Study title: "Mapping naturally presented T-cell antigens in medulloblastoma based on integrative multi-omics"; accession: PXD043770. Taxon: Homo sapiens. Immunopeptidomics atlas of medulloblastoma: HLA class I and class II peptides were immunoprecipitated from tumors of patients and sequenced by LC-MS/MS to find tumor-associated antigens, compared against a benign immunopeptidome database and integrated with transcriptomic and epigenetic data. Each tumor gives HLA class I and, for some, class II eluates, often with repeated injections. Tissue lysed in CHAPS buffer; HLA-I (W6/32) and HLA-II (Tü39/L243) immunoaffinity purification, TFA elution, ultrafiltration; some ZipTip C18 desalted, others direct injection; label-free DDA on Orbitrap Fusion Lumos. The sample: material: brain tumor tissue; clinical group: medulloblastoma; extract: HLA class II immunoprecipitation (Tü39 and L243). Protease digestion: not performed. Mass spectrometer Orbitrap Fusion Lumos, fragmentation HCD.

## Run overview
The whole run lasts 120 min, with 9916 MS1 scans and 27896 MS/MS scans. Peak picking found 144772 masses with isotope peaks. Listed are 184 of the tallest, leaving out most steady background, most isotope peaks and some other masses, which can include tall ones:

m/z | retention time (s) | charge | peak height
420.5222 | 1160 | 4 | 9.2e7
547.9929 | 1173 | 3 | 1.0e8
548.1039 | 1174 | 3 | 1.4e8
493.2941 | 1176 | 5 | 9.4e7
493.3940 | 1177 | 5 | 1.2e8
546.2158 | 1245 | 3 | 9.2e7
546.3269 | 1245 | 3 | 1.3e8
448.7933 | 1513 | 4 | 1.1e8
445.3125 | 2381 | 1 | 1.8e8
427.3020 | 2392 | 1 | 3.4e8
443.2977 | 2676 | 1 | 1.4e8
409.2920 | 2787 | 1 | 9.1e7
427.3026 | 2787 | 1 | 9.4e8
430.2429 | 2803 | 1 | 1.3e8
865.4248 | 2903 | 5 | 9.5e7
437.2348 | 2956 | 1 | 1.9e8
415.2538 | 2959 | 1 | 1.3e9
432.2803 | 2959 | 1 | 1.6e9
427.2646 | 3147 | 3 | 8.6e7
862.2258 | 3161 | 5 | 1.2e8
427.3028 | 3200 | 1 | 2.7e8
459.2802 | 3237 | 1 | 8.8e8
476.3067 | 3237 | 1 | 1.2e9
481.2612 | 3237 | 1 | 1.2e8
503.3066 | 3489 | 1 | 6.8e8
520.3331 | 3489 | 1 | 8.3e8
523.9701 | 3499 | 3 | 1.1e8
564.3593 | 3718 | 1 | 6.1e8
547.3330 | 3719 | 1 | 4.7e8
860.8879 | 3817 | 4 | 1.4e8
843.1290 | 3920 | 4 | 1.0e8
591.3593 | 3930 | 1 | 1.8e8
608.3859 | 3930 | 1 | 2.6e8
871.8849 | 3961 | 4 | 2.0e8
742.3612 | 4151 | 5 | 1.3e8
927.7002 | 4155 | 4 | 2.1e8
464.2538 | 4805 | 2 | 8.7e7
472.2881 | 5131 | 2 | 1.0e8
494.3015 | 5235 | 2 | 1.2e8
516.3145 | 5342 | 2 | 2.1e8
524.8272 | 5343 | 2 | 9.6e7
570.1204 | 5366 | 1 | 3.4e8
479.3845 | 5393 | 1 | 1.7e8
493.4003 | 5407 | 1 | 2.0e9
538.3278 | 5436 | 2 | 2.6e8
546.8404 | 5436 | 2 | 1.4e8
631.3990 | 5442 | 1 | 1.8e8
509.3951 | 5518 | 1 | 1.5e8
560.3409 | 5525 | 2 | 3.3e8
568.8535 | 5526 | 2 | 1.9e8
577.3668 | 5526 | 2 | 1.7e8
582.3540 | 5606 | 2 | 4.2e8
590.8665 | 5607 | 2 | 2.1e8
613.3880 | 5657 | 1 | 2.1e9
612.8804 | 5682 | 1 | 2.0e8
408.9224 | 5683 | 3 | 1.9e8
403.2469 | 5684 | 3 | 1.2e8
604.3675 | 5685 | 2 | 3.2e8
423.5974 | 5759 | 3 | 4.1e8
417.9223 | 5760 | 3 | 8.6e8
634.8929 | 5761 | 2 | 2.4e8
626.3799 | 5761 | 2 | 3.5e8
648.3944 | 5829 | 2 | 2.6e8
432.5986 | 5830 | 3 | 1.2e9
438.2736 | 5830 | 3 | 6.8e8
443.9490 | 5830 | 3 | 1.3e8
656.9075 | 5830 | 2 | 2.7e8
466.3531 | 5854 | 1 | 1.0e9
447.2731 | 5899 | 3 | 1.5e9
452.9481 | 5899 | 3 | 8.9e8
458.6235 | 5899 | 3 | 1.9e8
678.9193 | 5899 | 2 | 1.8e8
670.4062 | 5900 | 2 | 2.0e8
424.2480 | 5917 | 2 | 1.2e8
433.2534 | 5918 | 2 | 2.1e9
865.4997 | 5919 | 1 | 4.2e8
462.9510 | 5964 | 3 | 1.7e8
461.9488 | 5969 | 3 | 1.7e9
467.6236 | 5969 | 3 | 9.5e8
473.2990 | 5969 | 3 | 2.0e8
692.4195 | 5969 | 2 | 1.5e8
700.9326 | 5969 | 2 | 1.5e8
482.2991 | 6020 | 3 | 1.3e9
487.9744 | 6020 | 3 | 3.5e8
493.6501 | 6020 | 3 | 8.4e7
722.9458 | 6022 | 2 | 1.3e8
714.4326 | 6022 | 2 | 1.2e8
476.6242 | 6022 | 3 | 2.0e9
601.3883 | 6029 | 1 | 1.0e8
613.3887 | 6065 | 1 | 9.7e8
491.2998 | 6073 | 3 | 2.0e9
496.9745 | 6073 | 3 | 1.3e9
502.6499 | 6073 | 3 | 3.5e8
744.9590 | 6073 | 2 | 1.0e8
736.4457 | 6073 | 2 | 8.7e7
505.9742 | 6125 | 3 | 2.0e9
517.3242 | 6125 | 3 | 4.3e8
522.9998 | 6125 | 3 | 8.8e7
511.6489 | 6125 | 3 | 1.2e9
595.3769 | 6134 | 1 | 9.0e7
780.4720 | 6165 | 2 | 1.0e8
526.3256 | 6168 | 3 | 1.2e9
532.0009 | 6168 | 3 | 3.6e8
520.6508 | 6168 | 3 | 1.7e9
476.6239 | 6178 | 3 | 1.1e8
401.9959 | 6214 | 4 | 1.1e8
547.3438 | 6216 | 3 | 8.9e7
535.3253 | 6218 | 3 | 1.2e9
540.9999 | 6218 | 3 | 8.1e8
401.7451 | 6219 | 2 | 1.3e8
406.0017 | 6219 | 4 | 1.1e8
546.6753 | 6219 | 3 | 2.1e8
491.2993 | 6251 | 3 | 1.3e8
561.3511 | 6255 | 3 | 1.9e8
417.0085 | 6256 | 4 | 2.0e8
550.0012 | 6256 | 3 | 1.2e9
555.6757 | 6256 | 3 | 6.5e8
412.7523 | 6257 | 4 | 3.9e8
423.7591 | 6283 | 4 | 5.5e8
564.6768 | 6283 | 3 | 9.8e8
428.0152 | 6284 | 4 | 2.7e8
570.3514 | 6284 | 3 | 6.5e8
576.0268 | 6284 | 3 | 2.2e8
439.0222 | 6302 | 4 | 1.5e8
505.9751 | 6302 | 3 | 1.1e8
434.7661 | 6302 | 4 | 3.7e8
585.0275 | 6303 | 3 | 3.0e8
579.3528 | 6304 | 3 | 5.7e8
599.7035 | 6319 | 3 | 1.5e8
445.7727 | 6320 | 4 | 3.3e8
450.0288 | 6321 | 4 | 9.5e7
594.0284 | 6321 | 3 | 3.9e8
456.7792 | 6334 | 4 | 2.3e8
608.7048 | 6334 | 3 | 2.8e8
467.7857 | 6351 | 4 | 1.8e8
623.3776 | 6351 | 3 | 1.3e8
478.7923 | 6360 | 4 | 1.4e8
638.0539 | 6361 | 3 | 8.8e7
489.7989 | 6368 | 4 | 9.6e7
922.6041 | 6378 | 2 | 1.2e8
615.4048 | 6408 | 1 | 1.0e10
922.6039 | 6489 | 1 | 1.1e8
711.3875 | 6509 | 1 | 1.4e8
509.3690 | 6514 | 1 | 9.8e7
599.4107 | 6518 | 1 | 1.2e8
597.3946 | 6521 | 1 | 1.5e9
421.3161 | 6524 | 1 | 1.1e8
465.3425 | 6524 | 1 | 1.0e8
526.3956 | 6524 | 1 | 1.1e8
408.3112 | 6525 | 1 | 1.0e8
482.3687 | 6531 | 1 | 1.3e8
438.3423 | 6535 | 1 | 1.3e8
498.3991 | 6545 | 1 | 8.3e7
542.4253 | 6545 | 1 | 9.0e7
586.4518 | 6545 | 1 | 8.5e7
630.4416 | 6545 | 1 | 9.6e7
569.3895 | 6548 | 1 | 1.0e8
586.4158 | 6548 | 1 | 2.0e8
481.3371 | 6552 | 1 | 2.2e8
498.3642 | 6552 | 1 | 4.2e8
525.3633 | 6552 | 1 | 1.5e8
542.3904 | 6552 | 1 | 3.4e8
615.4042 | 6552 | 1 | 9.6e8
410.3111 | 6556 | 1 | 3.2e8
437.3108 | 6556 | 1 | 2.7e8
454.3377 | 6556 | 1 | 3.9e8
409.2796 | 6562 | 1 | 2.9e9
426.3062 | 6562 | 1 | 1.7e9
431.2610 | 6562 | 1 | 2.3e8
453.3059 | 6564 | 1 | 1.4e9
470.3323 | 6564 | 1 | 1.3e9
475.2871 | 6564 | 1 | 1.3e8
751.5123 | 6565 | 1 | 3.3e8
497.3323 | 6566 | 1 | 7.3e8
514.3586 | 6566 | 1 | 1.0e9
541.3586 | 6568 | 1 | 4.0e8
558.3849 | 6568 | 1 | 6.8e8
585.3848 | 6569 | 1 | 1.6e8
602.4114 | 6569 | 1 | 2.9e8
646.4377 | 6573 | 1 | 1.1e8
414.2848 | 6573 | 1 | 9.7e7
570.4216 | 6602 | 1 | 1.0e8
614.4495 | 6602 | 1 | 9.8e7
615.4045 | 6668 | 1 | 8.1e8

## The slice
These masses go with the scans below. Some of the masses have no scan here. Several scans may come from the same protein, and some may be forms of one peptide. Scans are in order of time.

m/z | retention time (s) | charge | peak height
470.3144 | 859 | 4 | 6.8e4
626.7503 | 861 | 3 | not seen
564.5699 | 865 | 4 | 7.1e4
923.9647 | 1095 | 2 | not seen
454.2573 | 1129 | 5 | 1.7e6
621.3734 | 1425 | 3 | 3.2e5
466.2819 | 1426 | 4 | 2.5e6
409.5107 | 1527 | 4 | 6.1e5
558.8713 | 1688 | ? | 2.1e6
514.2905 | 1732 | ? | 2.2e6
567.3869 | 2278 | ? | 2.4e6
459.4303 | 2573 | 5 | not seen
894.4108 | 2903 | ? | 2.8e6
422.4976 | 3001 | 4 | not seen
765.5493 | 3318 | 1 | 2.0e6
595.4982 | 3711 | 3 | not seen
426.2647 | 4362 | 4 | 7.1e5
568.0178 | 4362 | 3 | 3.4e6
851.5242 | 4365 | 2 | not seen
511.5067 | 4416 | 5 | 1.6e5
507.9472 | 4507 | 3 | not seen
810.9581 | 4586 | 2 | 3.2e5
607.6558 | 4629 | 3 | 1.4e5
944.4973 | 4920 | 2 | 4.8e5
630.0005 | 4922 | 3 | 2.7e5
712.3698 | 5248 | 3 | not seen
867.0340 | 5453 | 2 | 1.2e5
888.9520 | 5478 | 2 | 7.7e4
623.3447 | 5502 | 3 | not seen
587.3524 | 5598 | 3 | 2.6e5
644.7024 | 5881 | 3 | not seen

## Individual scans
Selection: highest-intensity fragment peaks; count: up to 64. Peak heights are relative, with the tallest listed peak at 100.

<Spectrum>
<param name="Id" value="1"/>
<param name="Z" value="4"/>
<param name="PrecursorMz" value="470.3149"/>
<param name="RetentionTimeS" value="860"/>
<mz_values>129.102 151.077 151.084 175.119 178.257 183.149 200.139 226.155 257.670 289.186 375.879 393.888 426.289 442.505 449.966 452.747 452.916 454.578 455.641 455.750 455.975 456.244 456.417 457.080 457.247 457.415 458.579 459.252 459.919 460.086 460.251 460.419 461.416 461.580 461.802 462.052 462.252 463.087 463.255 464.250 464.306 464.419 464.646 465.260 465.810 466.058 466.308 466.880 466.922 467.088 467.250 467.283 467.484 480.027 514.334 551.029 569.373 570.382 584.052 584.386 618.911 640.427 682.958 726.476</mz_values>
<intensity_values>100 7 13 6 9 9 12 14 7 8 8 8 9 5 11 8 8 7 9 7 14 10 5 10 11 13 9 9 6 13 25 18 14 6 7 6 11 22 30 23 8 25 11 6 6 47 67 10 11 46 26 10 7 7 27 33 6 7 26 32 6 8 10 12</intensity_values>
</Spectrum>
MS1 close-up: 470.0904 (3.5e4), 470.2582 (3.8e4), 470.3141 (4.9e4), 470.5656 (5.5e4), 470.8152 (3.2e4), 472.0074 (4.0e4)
Labelled peaks:
- b5²⁺, 257.670
- y3, 289.186
- b13³⁺, 455.641
- b13³⁺+i, 455.975
- precursor-H2O⁴⁺, 465.810
- precursor-NH3⁴⁺, 466.058
- precursor-NH3⁴⁺+i, 466.308
- b5, 514.334
- y16³⁺, 551.029
- y11²⁺, 570.382
- y17³⁺, 584.052
- y17³⁺+i, 584.386
- b12²⁺, 618.911
- b13²⁺, 682.958
- y14²⁺, 726.476
Best candidate: KVAKSPKKAKVAKPKKAA
P(correct): 90%
Alternative assignments: none close
From: Histone H1.2 (H1-2, P16403)

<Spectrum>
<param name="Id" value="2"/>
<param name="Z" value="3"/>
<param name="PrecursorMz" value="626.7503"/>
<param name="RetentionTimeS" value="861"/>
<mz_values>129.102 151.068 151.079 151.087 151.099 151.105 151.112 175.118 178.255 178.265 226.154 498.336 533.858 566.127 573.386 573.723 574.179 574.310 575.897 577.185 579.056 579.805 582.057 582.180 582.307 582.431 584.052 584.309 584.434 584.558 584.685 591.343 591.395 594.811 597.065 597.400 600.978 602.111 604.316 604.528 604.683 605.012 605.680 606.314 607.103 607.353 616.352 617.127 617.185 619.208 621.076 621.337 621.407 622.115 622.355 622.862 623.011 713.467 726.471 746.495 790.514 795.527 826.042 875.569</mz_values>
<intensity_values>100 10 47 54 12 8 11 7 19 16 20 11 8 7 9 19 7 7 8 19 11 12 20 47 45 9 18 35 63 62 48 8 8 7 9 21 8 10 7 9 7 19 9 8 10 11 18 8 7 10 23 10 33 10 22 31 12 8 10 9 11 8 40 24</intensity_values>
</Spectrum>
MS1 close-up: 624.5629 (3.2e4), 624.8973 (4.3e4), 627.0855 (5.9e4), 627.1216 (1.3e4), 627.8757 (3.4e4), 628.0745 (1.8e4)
Labelled peaks:
- b10²⁺, 533.858
- y17³⁺, 584.052
- precursor-NH3³⁺, 621.076
- precursor-NH3³⁺+i, 621.407
- y7, 713.467
- y14²⁺, 726.471
- y15²⁺, 790.514
- b15²⁺, 795.527
- y16²⁺, 826.042
- y17²⁺, 875.569
Best candidate: KVAKSPKKAKVAKPKKAA
P(correct): 90%
Alternative assignments: none close
From: Histone H1.2 (H1-2, P16403)

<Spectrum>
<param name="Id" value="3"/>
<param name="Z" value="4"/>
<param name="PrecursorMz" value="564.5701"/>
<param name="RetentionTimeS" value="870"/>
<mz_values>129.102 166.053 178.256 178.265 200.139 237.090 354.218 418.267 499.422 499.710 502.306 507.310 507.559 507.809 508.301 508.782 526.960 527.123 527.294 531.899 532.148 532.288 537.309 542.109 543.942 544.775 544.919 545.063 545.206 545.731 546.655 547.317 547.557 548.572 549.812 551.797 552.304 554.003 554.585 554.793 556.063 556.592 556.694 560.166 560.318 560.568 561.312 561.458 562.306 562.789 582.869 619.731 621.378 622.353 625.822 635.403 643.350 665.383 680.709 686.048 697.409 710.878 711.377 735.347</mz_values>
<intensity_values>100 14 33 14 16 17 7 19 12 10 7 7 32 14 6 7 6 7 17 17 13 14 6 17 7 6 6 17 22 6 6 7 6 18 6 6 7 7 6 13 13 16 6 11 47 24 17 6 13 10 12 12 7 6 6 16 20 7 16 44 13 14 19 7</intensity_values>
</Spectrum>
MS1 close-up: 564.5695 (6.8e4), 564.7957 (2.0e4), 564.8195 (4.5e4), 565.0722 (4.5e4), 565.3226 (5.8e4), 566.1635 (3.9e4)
Labelled peaks:
- y1, 166.053
- b2, 200.139
- y2, 237.090
- b6²⁺, 354.218
- b7²⁺, 418.267
- internal KKHN, 508.301
- precursor-CH4SO⁴⁺, 548.572
- precursor-NH3⁴⁺, 560.318
- precursor-NH3⁴⁺+i, 560.568
- b5-NH3, 562.306
- y11²⁺, 625.822
- y17³⁺, 643.350
- y18³⁺, 686.048
- b19³⁺, 697.409
- y13²⁺, 710.878
- y13²⁺+i, 711.377
- y7, 735.347
Best candidate: AKKHNKKGLKKMQANNAKAM[Oxidation]
P(correct): 90%
Alternative assignments: none close
From: Large ribosomal subunit protein eL29 (RPL29, P47914)

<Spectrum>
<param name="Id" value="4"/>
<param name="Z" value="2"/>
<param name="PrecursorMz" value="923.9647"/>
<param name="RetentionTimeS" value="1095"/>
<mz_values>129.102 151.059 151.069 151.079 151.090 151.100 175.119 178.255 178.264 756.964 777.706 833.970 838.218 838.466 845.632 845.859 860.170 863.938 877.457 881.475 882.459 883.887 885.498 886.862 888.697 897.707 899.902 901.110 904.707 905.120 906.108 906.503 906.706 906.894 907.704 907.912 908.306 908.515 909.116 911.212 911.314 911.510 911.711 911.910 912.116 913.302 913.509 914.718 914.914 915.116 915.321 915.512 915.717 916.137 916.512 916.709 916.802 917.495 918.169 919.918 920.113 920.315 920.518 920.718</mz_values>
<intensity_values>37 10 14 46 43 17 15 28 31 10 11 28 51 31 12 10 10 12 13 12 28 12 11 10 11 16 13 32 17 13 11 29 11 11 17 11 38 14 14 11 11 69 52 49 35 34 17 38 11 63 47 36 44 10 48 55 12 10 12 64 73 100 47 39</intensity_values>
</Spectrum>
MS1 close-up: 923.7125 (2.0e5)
Labelled peaks: none made
Best candidate: none found

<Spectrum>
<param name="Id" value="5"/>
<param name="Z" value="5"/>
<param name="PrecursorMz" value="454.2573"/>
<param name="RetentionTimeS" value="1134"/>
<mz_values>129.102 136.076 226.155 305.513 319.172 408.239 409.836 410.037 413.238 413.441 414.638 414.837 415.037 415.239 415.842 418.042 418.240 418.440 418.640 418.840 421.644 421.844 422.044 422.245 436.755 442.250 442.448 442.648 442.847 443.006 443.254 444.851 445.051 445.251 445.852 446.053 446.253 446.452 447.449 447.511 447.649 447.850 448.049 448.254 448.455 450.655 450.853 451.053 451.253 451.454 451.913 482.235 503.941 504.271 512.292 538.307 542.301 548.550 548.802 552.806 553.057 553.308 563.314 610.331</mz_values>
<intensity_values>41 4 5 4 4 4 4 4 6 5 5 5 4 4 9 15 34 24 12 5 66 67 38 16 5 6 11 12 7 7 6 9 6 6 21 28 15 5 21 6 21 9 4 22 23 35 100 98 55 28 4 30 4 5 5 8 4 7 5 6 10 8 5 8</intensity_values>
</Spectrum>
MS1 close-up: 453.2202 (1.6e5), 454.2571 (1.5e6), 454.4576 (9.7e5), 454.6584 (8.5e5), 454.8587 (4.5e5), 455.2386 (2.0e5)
Labelled peaks:
- Y immonium, 136.076
- b8³⁺, 305.513
- precursor-H2O⁵⁺, 450.655
- precursor-NH3⁵⁺, 450.853
- precursor-NH3⁵⁺+i, 451.053
- precursor-NH3⁵⁺+2i, 451.253
- precursor-NH3⁵⁺+3i, 451.454
- y12³⁺, 451.913
- y4, 482.235
- y13³⁺, 503.941
- y13³⁺+i, 504.271
- b15³⁺, 553.308
- y5, 610.331
Best candidate: RSRSASLRRSRSGSIKGSRY
P(correct): 60%
Alternative assignments: other (40%)
From: Serine/arginine-rich splicing factor 7 (SRSF7, Q16629), if the peptide is right

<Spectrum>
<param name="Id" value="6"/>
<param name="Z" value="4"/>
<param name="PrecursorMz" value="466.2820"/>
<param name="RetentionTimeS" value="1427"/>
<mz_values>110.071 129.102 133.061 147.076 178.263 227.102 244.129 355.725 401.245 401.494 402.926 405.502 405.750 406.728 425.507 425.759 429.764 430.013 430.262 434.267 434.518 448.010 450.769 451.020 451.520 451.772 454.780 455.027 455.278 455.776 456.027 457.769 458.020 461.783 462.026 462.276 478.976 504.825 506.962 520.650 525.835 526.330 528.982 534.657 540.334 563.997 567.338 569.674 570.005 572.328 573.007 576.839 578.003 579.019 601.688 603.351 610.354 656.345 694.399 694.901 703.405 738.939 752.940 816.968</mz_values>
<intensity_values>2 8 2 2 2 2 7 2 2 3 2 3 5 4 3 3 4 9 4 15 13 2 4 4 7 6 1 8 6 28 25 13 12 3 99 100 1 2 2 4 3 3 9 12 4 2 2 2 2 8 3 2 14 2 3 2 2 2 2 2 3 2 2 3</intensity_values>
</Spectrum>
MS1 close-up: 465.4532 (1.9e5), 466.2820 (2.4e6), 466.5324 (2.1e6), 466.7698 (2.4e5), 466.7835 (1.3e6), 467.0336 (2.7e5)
Labelled peaks:
- y1, 147.076
- y2-NH3, 227.102
- y2, 244.129
- b6²⁺, 355.725
- b10³⁺, 402.926
- y7²⁺, 406.728
- precursor-H2O⁴⁺, 461.783
- precursor-NH3⁴⁺, 462.026
- precursor-NH3⁴⁺+i, 462.276
- b9²⁺, 525.835
- b14³⁺, 540.334
- y10²⁺, 576.839
- y6, 656.345
Best candidate: IGRNIRAIRRARANPQ
P(correct): 85%
Alternative assignments: other (15%)
From: Apolipoprotein L2 (APOL2, Q9BQE5)

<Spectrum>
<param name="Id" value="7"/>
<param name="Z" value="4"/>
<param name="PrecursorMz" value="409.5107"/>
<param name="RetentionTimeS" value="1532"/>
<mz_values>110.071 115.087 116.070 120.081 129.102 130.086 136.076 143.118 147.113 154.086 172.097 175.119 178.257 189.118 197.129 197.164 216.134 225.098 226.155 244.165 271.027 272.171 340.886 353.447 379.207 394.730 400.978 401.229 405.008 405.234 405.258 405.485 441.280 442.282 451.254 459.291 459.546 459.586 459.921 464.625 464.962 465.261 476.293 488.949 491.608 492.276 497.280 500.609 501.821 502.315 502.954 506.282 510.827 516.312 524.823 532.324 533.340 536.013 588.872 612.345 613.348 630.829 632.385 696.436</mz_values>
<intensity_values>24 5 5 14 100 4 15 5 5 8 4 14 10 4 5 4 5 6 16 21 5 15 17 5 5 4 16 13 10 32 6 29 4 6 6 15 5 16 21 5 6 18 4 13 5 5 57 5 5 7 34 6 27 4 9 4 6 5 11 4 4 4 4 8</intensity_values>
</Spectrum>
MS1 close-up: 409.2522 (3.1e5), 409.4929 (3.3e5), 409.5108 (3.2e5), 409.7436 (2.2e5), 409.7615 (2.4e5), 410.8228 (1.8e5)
Labelled peaks:
- F immonium, 120.081
- y1-H2O, 129.102
- y1-NH3, 130.086
- y1, 147.113
- y2-H2O, 226.155
- y2, 244.165
- precursor-H2O⁴⁺, 405.008
- precursor-NH3⁴⁺, 405.258
- y4-H2O, 441.280
- b7-H2O²⁺, 442.282
- y4, 459.291
- b11³⁺, 464.625
- b11³⁺+i, 464.962
- b8-NH3²⁺, 516.312
- b8²⁺, 524.823
- b9²⁺, 588.872
- b10²⁺, 632.385
- b11²⁺, 696.436
Best candidate: RLIKRFSFKSKPK
P(correct): 90%
Alternative assignments: none close
From: Phospholipid transfer protein C2CD2L (C2CD2L, O14523)

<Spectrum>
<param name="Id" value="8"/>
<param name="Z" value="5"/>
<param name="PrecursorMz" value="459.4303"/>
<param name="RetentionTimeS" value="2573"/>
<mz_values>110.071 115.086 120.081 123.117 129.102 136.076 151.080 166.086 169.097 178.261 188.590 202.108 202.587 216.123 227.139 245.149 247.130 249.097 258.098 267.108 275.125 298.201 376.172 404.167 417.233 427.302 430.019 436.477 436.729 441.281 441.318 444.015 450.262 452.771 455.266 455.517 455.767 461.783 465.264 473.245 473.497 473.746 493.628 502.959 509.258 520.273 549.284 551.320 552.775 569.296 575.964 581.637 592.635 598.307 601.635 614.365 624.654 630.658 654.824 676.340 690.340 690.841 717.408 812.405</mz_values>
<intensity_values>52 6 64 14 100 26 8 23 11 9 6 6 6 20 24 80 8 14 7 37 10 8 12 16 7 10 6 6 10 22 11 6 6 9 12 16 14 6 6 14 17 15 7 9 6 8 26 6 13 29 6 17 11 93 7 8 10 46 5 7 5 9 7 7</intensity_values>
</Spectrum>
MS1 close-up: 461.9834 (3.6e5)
Labelled peaks:
- H immonium, 110.071
- F immonium, 120.081
- Y immonium, 136.076
- y1, 166.086
- b3²⁺, 202.587
- internal HH-CO, 247.130
- b2-H2O, 249.097
- b2, 267.108
- internal HH, 275.125
- a3, 376.172
- b3, 404.167
- y8²⁺, 509.258
- y9²⁺, 552.775
- y15³⁺, 569.296
- y16³⁺, 598.307
- y17³⁺, 630.658
- y11²⁺, 654.824
- b18³⁺, 676.340
- y12²⁺, 690.340
- y6-NH3, 812.405
Best candidate: [Acetyl]-SHHPSGLRAGFSSTSYRRTF
P(correct): 98%
Alternative assignments: none close
From: Peripherin (PRPH, P41219)

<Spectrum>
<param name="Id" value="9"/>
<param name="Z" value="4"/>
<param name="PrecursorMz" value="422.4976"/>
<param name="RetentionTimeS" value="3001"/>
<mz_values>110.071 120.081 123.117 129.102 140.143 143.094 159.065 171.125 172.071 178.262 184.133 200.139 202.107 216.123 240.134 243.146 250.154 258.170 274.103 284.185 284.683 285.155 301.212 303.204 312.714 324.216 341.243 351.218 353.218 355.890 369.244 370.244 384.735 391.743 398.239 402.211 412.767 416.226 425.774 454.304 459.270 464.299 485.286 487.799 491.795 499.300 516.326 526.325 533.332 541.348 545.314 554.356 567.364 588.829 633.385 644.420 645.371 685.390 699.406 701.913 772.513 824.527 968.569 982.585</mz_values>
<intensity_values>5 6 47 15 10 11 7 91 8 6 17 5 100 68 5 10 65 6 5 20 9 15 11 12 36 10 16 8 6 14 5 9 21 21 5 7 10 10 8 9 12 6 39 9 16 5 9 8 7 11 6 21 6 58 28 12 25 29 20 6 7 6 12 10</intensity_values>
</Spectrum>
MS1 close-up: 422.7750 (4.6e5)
Labelled peaks:
- y5-NH3²⁺, 250.154
- b3, 285.155
- a4, 370.244
- b4, 398.239
- y9²⁺, 487.799
- y5-NH3, 499.300
- y5, 516.326
- y10²⁺, 545.314
- y11²⁺, 588.829
- y6, 644.420
- y12²⁺, 645.371
- y13²⁺, 701.913
- y7, 772.513
Best candidate: IGNIISDAMKKVGRKG
P(correct): 99%
Alternative assignments: none close
From: 60 kDa heat shock protein, mitochondrial (HSPD1, P10809)

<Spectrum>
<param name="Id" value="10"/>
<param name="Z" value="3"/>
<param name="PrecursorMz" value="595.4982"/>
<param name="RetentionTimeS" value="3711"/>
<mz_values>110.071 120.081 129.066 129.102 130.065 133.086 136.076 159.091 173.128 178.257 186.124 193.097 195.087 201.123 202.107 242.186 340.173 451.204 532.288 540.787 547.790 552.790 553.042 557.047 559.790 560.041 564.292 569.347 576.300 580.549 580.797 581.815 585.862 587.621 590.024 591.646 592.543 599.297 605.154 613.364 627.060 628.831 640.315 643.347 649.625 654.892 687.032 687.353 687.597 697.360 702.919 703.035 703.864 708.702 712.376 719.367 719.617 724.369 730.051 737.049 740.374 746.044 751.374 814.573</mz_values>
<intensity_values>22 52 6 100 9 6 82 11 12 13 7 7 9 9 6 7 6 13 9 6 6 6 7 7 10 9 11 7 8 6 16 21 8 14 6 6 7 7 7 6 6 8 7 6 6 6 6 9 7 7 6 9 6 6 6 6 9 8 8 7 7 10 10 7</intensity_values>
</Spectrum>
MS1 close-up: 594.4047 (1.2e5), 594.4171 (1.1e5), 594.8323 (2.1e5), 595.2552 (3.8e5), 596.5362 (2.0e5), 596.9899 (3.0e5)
Labelled peaks: none made
Best candidate: no peptide assigned

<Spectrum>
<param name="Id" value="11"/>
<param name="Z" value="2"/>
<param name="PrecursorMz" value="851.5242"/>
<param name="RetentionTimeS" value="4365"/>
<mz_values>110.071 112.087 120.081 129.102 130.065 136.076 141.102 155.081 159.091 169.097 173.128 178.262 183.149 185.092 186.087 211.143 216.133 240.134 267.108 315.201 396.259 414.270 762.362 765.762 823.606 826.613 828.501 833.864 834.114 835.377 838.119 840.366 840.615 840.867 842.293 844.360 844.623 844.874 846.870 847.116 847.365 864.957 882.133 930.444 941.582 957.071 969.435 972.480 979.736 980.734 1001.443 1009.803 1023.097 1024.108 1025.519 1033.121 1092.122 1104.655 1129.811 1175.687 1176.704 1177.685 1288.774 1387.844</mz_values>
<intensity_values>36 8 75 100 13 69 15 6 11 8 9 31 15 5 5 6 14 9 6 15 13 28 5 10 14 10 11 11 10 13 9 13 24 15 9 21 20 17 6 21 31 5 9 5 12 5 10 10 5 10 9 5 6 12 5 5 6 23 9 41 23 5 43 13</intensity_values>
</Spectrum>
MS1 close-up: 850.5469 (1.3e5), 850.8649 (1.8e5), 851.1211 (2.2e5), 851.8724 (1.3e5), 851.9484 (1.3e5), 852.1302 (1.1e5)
Labelled peaks:
- R-NH3 immonium, 112.087
- Y immonium, 136.076
- b2-H2O, 169.097
- b3, 315.201
- b4-H2O, 396.259
- b4, 414.270
- y8, 828.501
- y9, 941.582
- y10, 1104.655
- y11, 1175.687
- y12, 1288.774
- y13, 1387.844
Best candidate: VSKVIAYLKRLVNAAG
P(correct): 90%
Alternative assignments: none close
From: Secretogranin-2 (SCG2, P13521)

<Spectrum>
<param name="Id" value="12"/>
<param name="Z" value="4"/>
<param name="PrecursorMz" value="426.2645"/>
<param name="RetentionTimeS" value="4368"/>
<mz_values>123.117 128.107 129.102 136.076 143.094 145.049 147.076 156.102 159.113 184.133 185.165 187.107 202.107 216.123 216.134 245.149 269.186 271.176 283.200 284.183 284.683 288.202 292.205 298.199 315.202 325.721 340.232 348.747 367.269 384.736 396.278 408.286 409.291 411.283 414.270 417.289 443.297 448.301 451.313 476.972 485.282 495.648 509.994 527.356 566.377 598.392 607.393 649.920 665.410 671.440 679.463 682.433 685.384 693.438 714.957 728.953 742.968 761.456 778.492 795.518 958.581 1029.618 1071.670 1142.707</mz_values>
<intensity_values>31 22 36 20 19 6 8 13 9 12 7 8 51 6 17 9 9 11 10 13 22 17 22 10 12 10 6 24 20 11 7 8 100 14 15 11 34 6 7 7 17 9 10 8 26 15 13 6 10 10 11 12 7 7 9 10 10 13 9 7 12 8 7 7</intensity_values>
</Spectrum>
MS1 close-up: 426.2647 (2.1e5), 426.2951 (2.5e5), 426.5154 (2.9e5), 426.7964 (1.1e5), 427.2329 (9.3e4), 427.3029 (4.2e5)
Labelled peaks:
- Y immonium, 136.076
- y2, 147.076
- a2, 159.113
- b2, 187.107
- b3, 315.202
- b4, 414.270
- b13³⁺, 495.648
- b5, 527.356
- b6, 598.392
- b13²⁺, 742.968
- b7, 761.456
- b14²⁺, 778.492
Best candidate: VSKVIAYLKRLVNAAG
P(correct): 90%
Alternative assignments: none close
From: Secretogranin-2 (SCG2, P13521)

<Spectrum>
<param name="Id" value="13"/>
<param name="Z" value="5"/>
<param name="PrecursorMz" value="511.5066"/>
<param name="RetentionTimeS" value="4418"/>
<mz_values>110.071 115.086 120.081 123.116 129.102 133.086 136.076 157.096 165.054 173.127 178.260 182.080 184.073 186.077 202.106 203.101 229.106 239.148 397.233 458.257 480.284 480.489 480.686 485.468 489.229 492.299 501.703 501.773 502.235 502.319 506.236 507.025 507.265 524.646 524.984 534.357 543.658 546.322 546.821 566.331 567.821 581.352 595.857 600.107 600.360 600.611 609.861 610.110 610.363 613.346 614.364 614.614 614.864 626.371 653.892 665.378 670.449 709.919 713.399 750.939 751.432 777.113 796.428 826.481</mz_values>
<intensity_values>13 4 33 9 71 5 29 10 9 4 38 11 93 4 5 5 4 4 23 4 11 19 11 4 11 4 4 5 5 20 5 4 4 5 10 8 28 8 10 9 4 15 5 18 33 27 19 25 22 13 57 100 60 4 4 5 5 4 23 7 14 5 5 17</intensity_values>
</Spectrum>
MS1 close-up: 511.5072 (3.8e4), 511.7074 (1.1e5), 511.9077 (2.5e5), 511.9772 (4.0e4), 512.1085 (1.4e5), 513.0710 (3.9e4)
Labelled peaks:
- H immonium, 110.071
- F immonium, 120.081
- a2, 129.102
- b2, 157.096
- b5-H2O, 507.265
- y9²⁺, 546.322
- y9²⁺+i, 546.821
- y5, 566.331
- y6, 713.399
- y7, 826.481
Best candidate: VGPDRLEKLKNVIHKIFSKFGK
P(correct): 60%
Alternative assignments: other (40%)
From: Eukaryotic translation initiation factor 3 subunit B (EIF3B, P55884), if the peptide is right

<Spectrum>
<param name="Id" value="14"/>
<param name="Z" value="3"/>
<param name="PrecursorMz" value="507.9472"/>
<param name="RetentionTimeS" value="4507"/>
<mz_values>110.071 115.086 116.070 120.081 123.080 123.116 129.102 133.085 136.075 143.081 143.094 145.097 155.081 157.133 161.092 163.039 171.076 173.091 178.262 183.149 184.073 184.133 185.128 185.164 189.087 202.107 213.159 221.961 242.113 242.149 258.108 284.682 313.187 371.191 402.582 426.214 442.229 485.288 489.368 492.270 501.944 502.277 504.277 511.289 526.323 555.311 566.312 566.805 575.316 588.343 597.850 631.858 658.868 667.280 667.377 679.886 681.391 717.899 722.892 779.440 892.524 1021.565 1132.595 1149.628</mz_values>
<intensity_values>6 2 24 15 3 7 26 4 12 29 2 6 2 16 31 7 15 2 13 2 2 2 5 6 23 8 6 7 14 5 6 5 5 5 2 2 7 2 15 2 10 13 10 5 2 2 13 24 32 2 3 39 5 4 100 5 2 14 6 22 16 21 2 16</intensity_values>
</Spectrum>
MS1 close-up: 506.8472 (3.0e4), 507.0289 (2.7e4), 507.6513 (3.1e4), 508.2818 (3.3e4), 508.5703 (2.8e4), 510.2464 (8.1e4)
Labelled peaks:
- F immonium, 120.081
- internal TA-CO, 145.097
- internal TA-H2O, 155.081
- internal AI-CO, 157.133
- a2, 161.092
- b2-H2O, 171.076
- internal TA, 173.091
- internal AI, 185.128
- b2, 189.087
- b3-H2O, 242.113
- internal IQ, 242.149
- internal QE, 258.108
- internal AIQ, 313.187
- internal IQE, 371.191
- internal AIQE, 442.229
- precursor-H2O³⁺, 501.944
- precursor-H2O³⁺+i, 502.277
- y4, 504.277
- y8²⁺, 511.289
- y9-H2O²⁺, 566.312
- y9-NH3²⁺, 566.805
- y9²⁺, 575.316
- y10²⁺, 631.858
- y11-NH3²⁺, 658.868
- y11²⁺, 667.377
- y12²⁺, 717.899
- y6, 779.440
- y7, 892.524
- y8, 1021.565
- y9-NH3, 1132.595
- y9, 1149.628
Best candidate: STAIQELFKRISE
P(correct): 99%
Alternative assignments: none close
From: Tubulin beta chain (TUBB, P07437) (or a close relative)

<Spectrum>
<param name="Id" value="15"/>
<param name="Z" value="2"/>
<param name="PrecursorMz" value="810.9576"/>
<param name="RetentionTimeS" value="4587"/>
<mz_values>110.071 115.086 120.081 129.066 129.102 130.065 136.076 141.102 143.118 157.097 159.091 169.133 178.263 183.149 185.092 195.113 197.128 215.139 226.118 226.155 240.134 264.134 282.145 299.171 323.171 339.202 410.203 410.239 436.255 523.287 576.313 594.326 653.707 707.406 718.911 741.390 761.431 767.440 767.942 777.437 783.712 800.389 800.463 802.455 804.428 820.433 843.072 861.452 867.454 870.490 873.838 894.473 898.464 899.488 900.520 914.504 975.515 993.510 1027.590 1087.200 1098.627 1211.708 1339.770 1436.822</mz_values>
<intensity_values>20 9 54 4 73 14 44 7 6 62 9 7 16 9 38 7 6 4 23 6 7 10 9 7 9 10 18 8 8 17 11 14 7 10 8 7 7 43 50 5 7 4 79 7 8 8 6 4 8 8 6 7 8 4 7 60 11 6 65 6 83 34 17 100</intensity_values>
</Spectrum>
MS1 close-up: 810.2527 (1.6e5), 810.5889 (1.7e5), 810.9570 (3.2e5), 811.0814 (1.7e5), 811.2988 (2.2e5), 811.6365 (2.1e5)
Labelled peaks:
- a2, 157.097
- b2, 185.092
- internal PP, 195.113
- internal PQ, 226.118
- b3-H2O, 264.134
- b3, 282.145
- internal ALN, 299.171
- internal PPQ, 323.171
- internal PQL, 339.202
- b4, 410.203
- internal PQLA, 410.239
- internal PPQL, 436.255
- b5, 523.287
- b6-H2O, 576.313
- b6, 594.326
- b7, 707.406
- y14²⁺, 718.911
- y15²⁺, 767.440
- y15²⁺+i, 767.942
- y8, 800.463
- b8-NH3, 804.428
- y9, 914.504
- y10, 1027.590
- y11, 1098.627
- y12, 1211.708
- y13, 1339.770
- y14, 1436.822
Best candidate: SPPQLALNPSALLSRG
P(correct): 99%
Alternative assignments: none close
From: Fetuin-B (FETUB, Q9UGM5)

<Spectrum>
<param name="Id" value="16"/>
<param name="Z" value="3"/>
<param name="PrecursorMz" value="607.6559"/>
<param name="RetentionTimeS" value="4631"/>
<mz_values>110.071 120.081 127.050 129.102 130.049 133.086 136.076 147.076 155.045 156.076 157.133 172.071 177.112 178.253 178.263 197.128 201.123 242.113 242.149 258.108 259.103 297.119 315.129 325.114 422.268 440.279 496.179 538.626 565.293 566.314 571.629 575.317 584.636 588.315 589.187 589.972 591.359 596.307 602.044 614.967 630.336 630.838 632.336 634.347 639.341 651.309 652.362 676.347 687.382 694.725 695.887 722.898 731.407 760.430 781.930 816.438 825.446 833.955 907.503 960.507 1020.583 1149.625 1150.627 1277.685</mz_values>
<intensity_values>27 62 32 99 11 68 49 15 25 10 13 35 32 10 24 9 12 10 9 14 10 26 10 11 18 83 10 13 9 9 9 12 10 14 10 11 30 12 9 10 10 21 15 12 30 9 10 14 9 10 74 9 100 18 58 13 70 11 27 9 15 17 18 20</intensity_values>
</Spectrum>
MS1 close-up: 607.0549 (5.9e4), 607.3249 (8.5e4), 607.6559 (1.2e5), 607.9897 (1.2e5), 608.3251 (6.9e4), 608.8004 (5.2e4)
Labelled peaks:
- F immonium, 120.081
- y1-NH3, 130.049
- y1, 147.076
- b2-NH3, 155.045
- b2, 172.071
- internal IS, 201.123
- internal IQ, 242.149
- y2-H2O, 258.108
- b3, 259.103
- y9-H2O²⁺, 566.314
- y9²⁺, 575.317
- y10-H2O²⁺, 630.336
- y10-NH3²⁺, 630.838
- y5, 632.336
- y10²⁺, 639.341
- y11²⁺, 695.887
- y12-NH3²⁺, 722.898
- y12²⁺, 731.407
- y6, 760.430
- y13²⁺, 781.930
- y14-H2O²⁺, 816.438
- y14²⁺, 825.446
- y7, 907.503
- y8, 1020.583
- y9, 1149.625
- y9+i, 1150.627
- y10, 1277.685
Best candidate: GNSTAIQELFKRISEQ
P(correct): 99%
Alternative assignments: none close
From: Tubulin beta chain (TUBB, P07437) (or a close relative)

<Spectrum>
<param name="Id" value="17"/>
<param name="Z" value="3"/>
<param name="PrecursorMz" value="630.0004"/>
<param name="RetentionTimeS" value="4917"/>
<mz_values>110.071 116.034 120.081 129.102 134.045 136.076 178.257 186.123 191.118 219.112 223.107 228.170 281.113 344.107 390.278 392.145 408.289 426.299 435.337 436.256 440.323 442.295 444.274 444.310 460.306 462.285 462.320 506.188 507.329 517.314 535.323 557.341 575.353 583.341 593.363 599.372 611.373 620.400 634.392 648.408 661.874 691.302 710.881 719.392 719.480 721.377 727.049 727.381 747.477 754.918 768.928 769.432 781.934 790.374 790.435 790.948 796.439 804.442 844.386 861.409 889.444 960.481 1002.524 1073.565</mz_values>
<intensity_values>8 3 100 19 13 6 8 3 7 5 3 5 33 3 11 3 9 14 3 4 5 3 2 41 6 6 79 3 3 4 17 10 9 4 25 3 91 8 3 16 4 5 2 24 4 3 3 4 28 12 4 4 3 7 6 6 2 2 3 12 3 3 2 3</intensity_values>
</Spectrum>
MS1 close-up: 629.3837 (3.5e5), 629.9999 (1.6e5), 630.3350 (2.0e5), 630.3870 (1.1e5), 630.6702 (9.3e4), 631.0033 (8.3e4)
Labelled peaks:
- y1-H2O, 116.034
- F immonium, 120.081
- y1, 134.045
- y2, 281.113
- internal FED, 392.145
- b4, 436.256
- internal VKVL, 440.323
- internal NFED, 506.188
- a5, 507.329
- b5-H2O, 517.314
- b5, 535.323
- b6, 648.408
- b12²⁺, 661.874
- b13-NH3²⁺, 710.881
- b13²⁺, 719.392
- a7, 719.480
- b7, 747.477
- b14²⁺, 768.928
- b14²⁺+i, 769.432
- b15²⁺, 804.442
Best candidate: [Gln->pyro-Glu]-QPVKVLVGKNFEDVAFD
P(correct): 99%
Alternative assignments: none close
From: Protein disulfide-isomerase (P4HB, P07237)

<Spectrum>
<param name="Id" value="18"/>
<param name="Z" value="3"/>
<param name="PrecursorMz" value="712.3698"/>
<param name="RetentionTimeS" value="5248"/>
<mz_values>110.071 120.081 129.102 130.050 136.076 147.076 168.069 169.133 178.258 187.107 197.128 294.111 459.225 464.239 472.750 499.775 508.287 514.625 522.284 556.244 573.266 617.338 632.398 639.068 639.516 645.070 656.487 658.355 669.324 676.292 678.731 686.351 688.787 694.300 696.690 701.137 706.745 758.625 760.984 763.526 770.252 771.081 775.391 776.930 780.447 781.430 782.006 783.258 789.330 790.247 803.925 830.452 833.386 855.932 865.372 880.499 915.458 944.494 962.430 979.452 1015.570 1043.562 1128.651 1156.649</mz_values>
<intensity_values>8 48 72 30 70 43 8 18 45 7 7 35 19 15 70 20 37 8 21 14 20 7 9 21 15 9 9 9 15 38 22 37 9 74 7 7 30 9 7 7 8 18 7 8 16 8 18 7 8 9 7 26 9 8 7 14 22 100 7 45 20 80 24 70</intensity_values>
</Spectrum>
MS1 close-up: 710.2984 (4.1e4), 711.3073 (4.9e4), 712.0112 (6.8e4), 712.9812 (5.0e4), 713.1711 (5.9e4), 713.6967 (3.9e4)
Labelled peaks:
- F immonium, 120.081
- y1-NH3, 130.050
- Y immonium, 136.076
- y1, 147.076
- internal PV-CO, 169.133
- internal SV, 187.107
- internal PV, 197.128
- y2, 294.111
- internal PVFD, 459.225
- b8-NH3²⁺, 464.239
- b8²⁺, 472.750
- b9²⁺, 522.284
- internal PVFDN, 573.266
- b5, 617.338
- internal PVFDNL, 686.351
- b7, 830.452
- y7-NH3, 865.372
- y8-CH4SO, 915.458
- b8, 944.494
- y8-NH3, 962.430
- y8, 979.452
- a9, 1015.570
- b9, 1043.562
- a10, 1128.651
- b10, 1156.649
Best candidate: YPRISVNNVLPVFDNLM[Oxidation]Q
P(correct): 90%
Alternative assignments: none close
From: Cathepsin D (CTSD, P07339)

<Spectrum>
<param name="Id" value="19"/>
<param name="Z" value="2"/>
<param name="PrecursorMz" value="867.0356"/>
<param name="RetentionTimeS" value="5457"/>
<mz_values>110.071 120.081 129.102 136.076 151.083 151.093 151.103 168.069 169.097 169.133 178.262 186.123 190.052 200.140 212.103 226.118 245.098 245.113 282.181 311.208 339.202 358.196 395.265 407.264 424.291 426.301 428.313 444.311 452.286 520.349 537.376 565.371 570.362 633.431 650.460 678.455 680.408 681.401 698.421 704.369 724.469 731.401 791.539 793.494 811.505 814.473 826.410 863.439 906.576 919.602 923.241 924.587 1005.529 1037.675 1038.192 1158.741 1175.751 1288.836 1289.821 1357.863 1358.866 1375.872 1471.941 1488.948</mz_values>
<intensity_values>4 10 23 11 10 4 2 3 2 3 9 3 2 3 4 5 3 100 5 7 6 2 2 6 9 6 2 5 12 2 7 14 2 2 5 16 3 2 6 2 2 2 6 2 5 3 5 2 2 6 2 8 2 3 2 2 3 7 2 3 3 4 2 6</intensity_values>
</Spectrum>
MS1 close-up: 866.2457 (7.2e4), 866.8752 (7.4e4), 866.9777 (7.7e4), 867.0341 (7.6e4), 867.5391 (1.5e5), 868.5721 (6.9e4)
Labelled peaks:
- internal PA, 169.097
- internal GPA, 226.118
- y2, 245.113
- internal PAL, 282.181
- a4, 311.208
- b4, 339.202
- y3, 358.196
- internal PALL, 395.265
- a5, 424.291
- b5, 452.286
- a6, 537.376
- b6, 565.371
- a7, 650.460
- b7, 678.455
- b8, 791.539
- y7, 814.473
- b9, 919.602
- b11, 1175.751
- b12, 1288.836
- b13-H2O, 1357.863
- b13-H2O+i, 1358.866
- b13, 1375.872
- b14, 1488.948
Best candidate: LGPALLLLQKQLSLPE
P(correct): 99%
Alternative assignments: none close
From: Matrix metalloproteinase-9 (MMP9, P14780)

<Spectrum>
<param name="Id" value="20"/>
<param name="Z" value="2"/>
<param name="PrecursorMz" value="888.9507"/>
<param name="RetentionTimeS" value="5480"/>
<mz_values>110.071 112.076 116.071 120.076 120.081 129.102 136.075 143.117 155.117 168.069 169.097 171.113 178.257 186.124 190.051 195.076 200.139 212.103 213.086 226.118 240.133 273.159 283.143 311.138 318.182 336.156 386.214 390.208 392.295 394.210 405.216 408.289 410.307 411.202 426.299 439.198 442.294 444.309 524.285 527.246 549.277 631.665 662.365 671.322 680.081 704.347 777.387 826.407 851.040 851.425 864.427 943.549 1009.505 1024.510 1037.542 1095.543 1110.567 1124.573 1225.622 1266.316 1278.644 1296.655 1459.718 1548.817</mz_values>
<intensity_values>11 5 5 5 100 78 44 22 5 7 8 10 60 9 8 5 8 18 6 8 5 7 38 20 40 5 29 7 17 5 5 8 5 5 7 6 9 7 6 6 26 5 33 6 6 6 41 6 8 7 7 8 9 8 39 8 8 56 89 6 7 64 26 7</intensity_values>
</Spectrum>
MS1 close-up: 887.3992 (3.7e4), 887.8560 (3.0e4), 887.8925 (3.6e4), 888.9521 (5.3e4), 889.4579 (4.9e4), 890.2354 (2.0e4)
Labelled peaks:
- y1, 116.071
- F immonium, 120.081
- Y immonium, 136.075
- a2, 143.117
- b2, 171.113
- y2-H2O, 212.103
- y2-NH3, 213.086
- internal FY-CO, 283.143
- internal FY, 311.138
- b3, 318.182
- internal YAT, 336.156
- y3, 386.214
- y4, 549.277
- y5, 662.365
- y6, 777.387
- y14-H2O²⁺, 851.425
- y8, 1037.542
- y9, 1124.573
- y10, 1225.622
- y11-H2O, 1278.644
- y11, 1296.655
- y12, 1459.718
Best candidate: GIFYATSFLDLYRNP
P(correct): 99%
Alternative assignments: none close
From: Sortilin-related receptor (SORL1, Q92673)

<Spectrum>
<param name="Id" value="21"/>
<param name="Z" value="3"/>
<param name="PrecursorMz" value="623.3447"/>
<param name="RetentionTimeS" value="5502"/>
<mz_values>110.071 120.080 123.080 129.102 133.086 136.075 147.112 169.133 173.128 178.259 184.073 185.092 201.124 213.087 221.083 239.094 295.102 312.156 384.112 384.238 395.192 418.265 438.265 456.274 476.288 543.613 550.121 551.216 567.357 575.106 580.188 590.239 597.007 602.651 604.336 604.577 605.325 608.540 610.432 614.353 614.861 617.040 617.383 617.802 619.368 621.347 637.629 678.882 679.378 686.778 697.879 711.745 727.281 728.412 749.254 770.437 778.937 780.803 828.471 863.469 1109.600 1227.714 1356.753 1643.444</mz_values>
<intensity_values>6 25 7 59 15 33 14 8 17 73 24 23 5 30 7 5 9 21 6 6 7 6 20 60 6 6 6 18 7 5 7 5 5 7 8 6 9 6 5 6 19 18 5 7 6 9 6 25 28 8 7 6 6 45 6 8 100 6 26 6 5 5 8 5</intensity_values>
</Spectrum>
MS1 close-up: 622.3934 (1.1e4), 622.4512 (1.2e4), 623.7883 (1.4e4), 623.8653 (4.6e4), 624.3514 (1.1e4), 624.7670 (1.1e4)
Labelled peaks:
- y1-H2O, 129.102
- Y immonium, 136.075
- y1, 147.112
- a2, 185.092
- y4-NH3²⁺, 201.124
- b2, 213.087
- b3, 312.156
- b4-H2O, 395.192
- y4, 418.265
- y8²⁺, 476.288
- y10²⁺, 614.353
- y11²⁺, 678.882
- y11²⁺+i, 679.378
- y12²⁺, 728.412
- y13²⁺, 778.937
- y14²⁺, 828.471
- y10, 1227.714
- y11, 1356.753
Best candidate: DPVTVEYITRYIASLK
P(correct): 99%
Alternative assignments: none close
From: Proteasome subunit alpha type-7 (PSMA7, O14818)

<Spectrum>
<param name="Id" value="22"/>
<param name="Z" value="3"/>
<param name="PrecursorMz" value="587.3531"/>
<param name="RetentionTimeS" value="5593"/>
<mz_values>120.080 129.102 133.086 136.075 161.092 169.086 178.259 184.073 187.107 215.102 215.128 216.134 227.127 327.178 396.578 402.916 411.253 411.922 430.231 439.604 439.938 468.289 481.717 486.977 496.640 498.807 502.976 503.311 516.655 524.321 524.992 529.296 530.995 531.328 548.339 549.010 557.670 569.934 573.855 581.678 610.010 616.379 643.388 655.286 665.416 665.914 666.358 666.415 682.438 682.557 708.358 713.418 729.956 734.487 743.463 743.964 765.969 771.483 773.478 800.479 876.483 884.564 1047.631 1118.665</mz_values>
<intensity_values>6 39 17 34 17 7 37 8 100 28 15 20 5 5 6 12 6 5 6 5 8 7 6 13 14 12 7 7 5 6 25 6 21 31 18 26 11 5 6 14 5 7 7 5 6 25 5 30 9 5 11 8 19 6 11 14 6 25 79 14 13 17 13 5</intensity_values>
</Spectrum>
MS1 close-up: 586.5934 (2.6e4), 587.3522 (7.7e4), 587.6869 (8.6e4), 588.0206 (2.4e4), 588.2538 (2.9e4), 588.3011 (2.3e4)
Labelled peaks:
- Y immonium, 136.075
- y2, 161.092
- a2, 187.107
- b2, 215.102
- internal SK, 216.134
- b4, 430.231
- y13³⁺, 486.977
- y9²⁺, 524.321
- b5, 529.296
- y15³⁺, 549.010
- precursor-NH3³⁺, 581.678
- y11²⁺, 616.379
- y6, 643.388
- y12²⁺, 665.914
- y12²⁺+i, 666.415
- b7, 713.418
- y13²⁺, 729.956
- b13²⁺, 743.463
- b13²⁺+i, 743.964
- y7, 771.483
- y14²⁺, 773.478
- b14²⁺, 800.479
- b8, 876.483
- y8, 884.564
- y9, 1047.631
- y10, 1118.665
Best candidate: DVSKVIAYLKRLVNAA
P(correct): 99%
Alternative assignments: none close
From: Secretogranin-2 (SCG2, P13521)

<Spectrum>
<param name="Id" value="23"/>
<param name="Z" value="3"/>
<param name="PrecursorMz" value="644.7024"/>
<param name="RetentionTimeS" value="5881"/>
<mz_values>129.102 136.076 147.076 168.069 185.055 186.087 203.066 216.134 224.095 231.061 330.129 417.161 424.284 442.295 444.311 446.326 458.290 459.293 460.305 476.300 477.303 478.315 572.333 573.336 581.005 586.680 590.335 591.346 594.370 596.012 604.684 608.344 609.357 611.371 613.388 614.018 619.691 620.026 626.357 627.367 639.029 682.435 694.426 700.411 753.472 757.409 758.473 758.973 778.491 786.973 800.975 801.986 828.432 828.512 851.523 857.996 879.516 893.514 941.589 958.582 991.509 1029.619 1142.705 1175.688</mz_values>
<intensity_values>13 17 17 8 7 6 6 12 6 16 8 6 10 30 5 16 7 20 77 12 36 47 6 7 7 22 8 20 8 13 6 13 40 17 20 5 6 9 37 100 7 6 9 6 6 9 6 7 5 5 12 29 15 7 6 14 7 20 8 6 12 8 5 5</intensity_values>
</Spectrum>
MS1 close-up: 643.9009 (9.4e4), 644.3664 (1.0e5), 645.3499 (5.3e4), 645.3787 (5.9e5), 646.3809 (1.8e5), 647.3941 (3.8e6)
Against scan 11, the neutral mass is about 230.05 Da heavier. The peaks in common include that scan's y8, y9 and y11.
Labelled peaks:
- Y immonium, 136.076
- y2, 147.076
- a2, 203.066
- b2, 231.061
- b3, 330.129
- b4, 417.161
- precursor-NH3³⁺, 639.029
- y13²⁺, 694.426
- y7, 700.411
- b7, 757.409
- y14²⁺, 758.473
- y14²⁺+i, 758.973
- b14²⁺, 800.975
- y15²⁺, 801.986
- y8, 828.512
- y16²⁺, 851.523
- b15²⁺, 857.996
- b16²⁺, 893.514
- y9, 941.589
- b9, 991.509
- y11, 1175.688
Best candidate: DDVSKVIAYLKRLVNAAG
P(correct): 99%
Alternative assignments: none close
From: Secretogranin-2 (SCG2, P13521)

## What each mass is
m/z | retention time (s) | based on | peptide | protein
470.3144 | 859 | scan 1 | KVAKSPKKAKVAKPKKAA | H1-2
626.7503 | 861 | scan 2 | KVAKSPKKAKVAKPKKAA | H1-2
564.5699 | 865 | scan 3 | AKKHNKKGLKKMQANNAKAM[Oxidation] | RPL29
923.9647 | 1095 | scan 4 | unknown | -
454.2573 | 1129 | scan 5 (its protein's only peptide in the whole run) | RSRSASLRRSRSGSIKGSRY (uncertain) | SRSF7, if the peptide is right (rests on one peptide)
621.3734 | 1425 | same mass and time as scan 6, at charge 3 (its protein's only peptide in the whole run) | IGRNIRAIRRARANPQ | APOL2 (rests on one peptide)
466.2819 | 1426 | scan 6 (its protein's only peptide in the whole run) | IGRNIRAIRRARANPQ | APOL2 (rests on one peptide)
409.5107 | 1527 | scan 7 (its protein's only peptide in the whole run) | RLIKRFSFKSKPK | C2CD2L (rests on one peptide)
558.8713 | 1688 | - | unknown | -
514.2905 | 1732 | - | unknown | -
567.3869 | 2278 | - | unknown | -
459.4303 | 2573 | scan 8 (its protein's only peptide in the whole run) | [Acetyl]-SHHPSGLRAGFSSTSYRRTF | PRPH (rests on one peptide)
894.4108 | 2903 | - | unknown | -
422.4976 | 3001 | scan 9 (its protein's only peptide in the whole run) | IGNIISDAMKKVGRKG | HSPD1 (rests on one peptide)
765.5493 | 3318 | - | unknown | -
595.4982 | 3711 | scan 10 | unknown | -
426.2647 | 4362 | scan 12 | VSKVIAYLKRLVNAAG | SCG2
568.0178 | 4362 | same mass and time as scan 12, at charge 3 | VSKVIAYLKRLVNAAG | SCG2
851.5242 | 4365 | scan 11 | VSKVIAYLKRLVNAAG | SCG2
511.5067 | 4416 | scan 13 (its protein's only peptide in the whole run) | VGPDRLEKLKNVIHKIFSKFGK (uncertain) | EIF3B, if the peptide is right (rests on one peptide)
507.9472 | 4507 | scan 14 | STAIQELFKRISE | TUBB (or a close relative)
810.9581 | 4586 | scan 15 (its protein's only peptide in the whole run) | SPPQLALNPSALLSRG | FETUB (rests on one peptide)
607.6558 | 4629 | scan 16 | GNSTAIQELFKRISEQ | TUBB (or a close relative)
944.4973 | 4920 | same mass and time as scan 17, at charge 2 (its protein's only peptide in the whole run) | [Gln->pyro-Glu]-QPVKVLVGKNFEDVAFD | P4HB (rests on one peptide)
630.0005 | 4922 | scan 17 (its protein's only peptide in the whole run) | [Gln->pyro-Glu]-QPVKVLVGKNFEDVAFD | P4HB (rests on one peptide)
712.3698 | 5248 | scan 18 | YPRISVNNVLPVFDNLM[Oxidation]Q | CTSD
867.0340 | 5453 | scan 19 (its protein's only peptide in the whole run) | LGPALLLLQKQLSLPE | MMP9 (rests on one peptide)
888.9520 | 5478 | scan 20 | GIFYATSFLDLYRNP | SORL1
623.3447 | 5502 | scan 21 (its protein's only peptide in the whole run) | DPVTVEYITRYIASLK | PSMA7 (rests on one peptide)
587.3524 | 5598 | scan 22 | DVSKVIAYLKRLVNAA | SCG2
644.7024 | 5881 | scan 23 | DDVSKVIAYLKRLVNAAG | SCG2

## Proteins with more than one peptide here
- Scans 11, 12, 22 and 23: 3 peptides of Secretogranin-2 (SCG2, P13521). These scans cover residues 305-322 of its 617 residues.
- Scans 14 and 16: 2 peptides of Tubulin beta chain (TUBB, P07437). These scans cover residues 369-384 of its 444 residues. Each could also come from a close relative.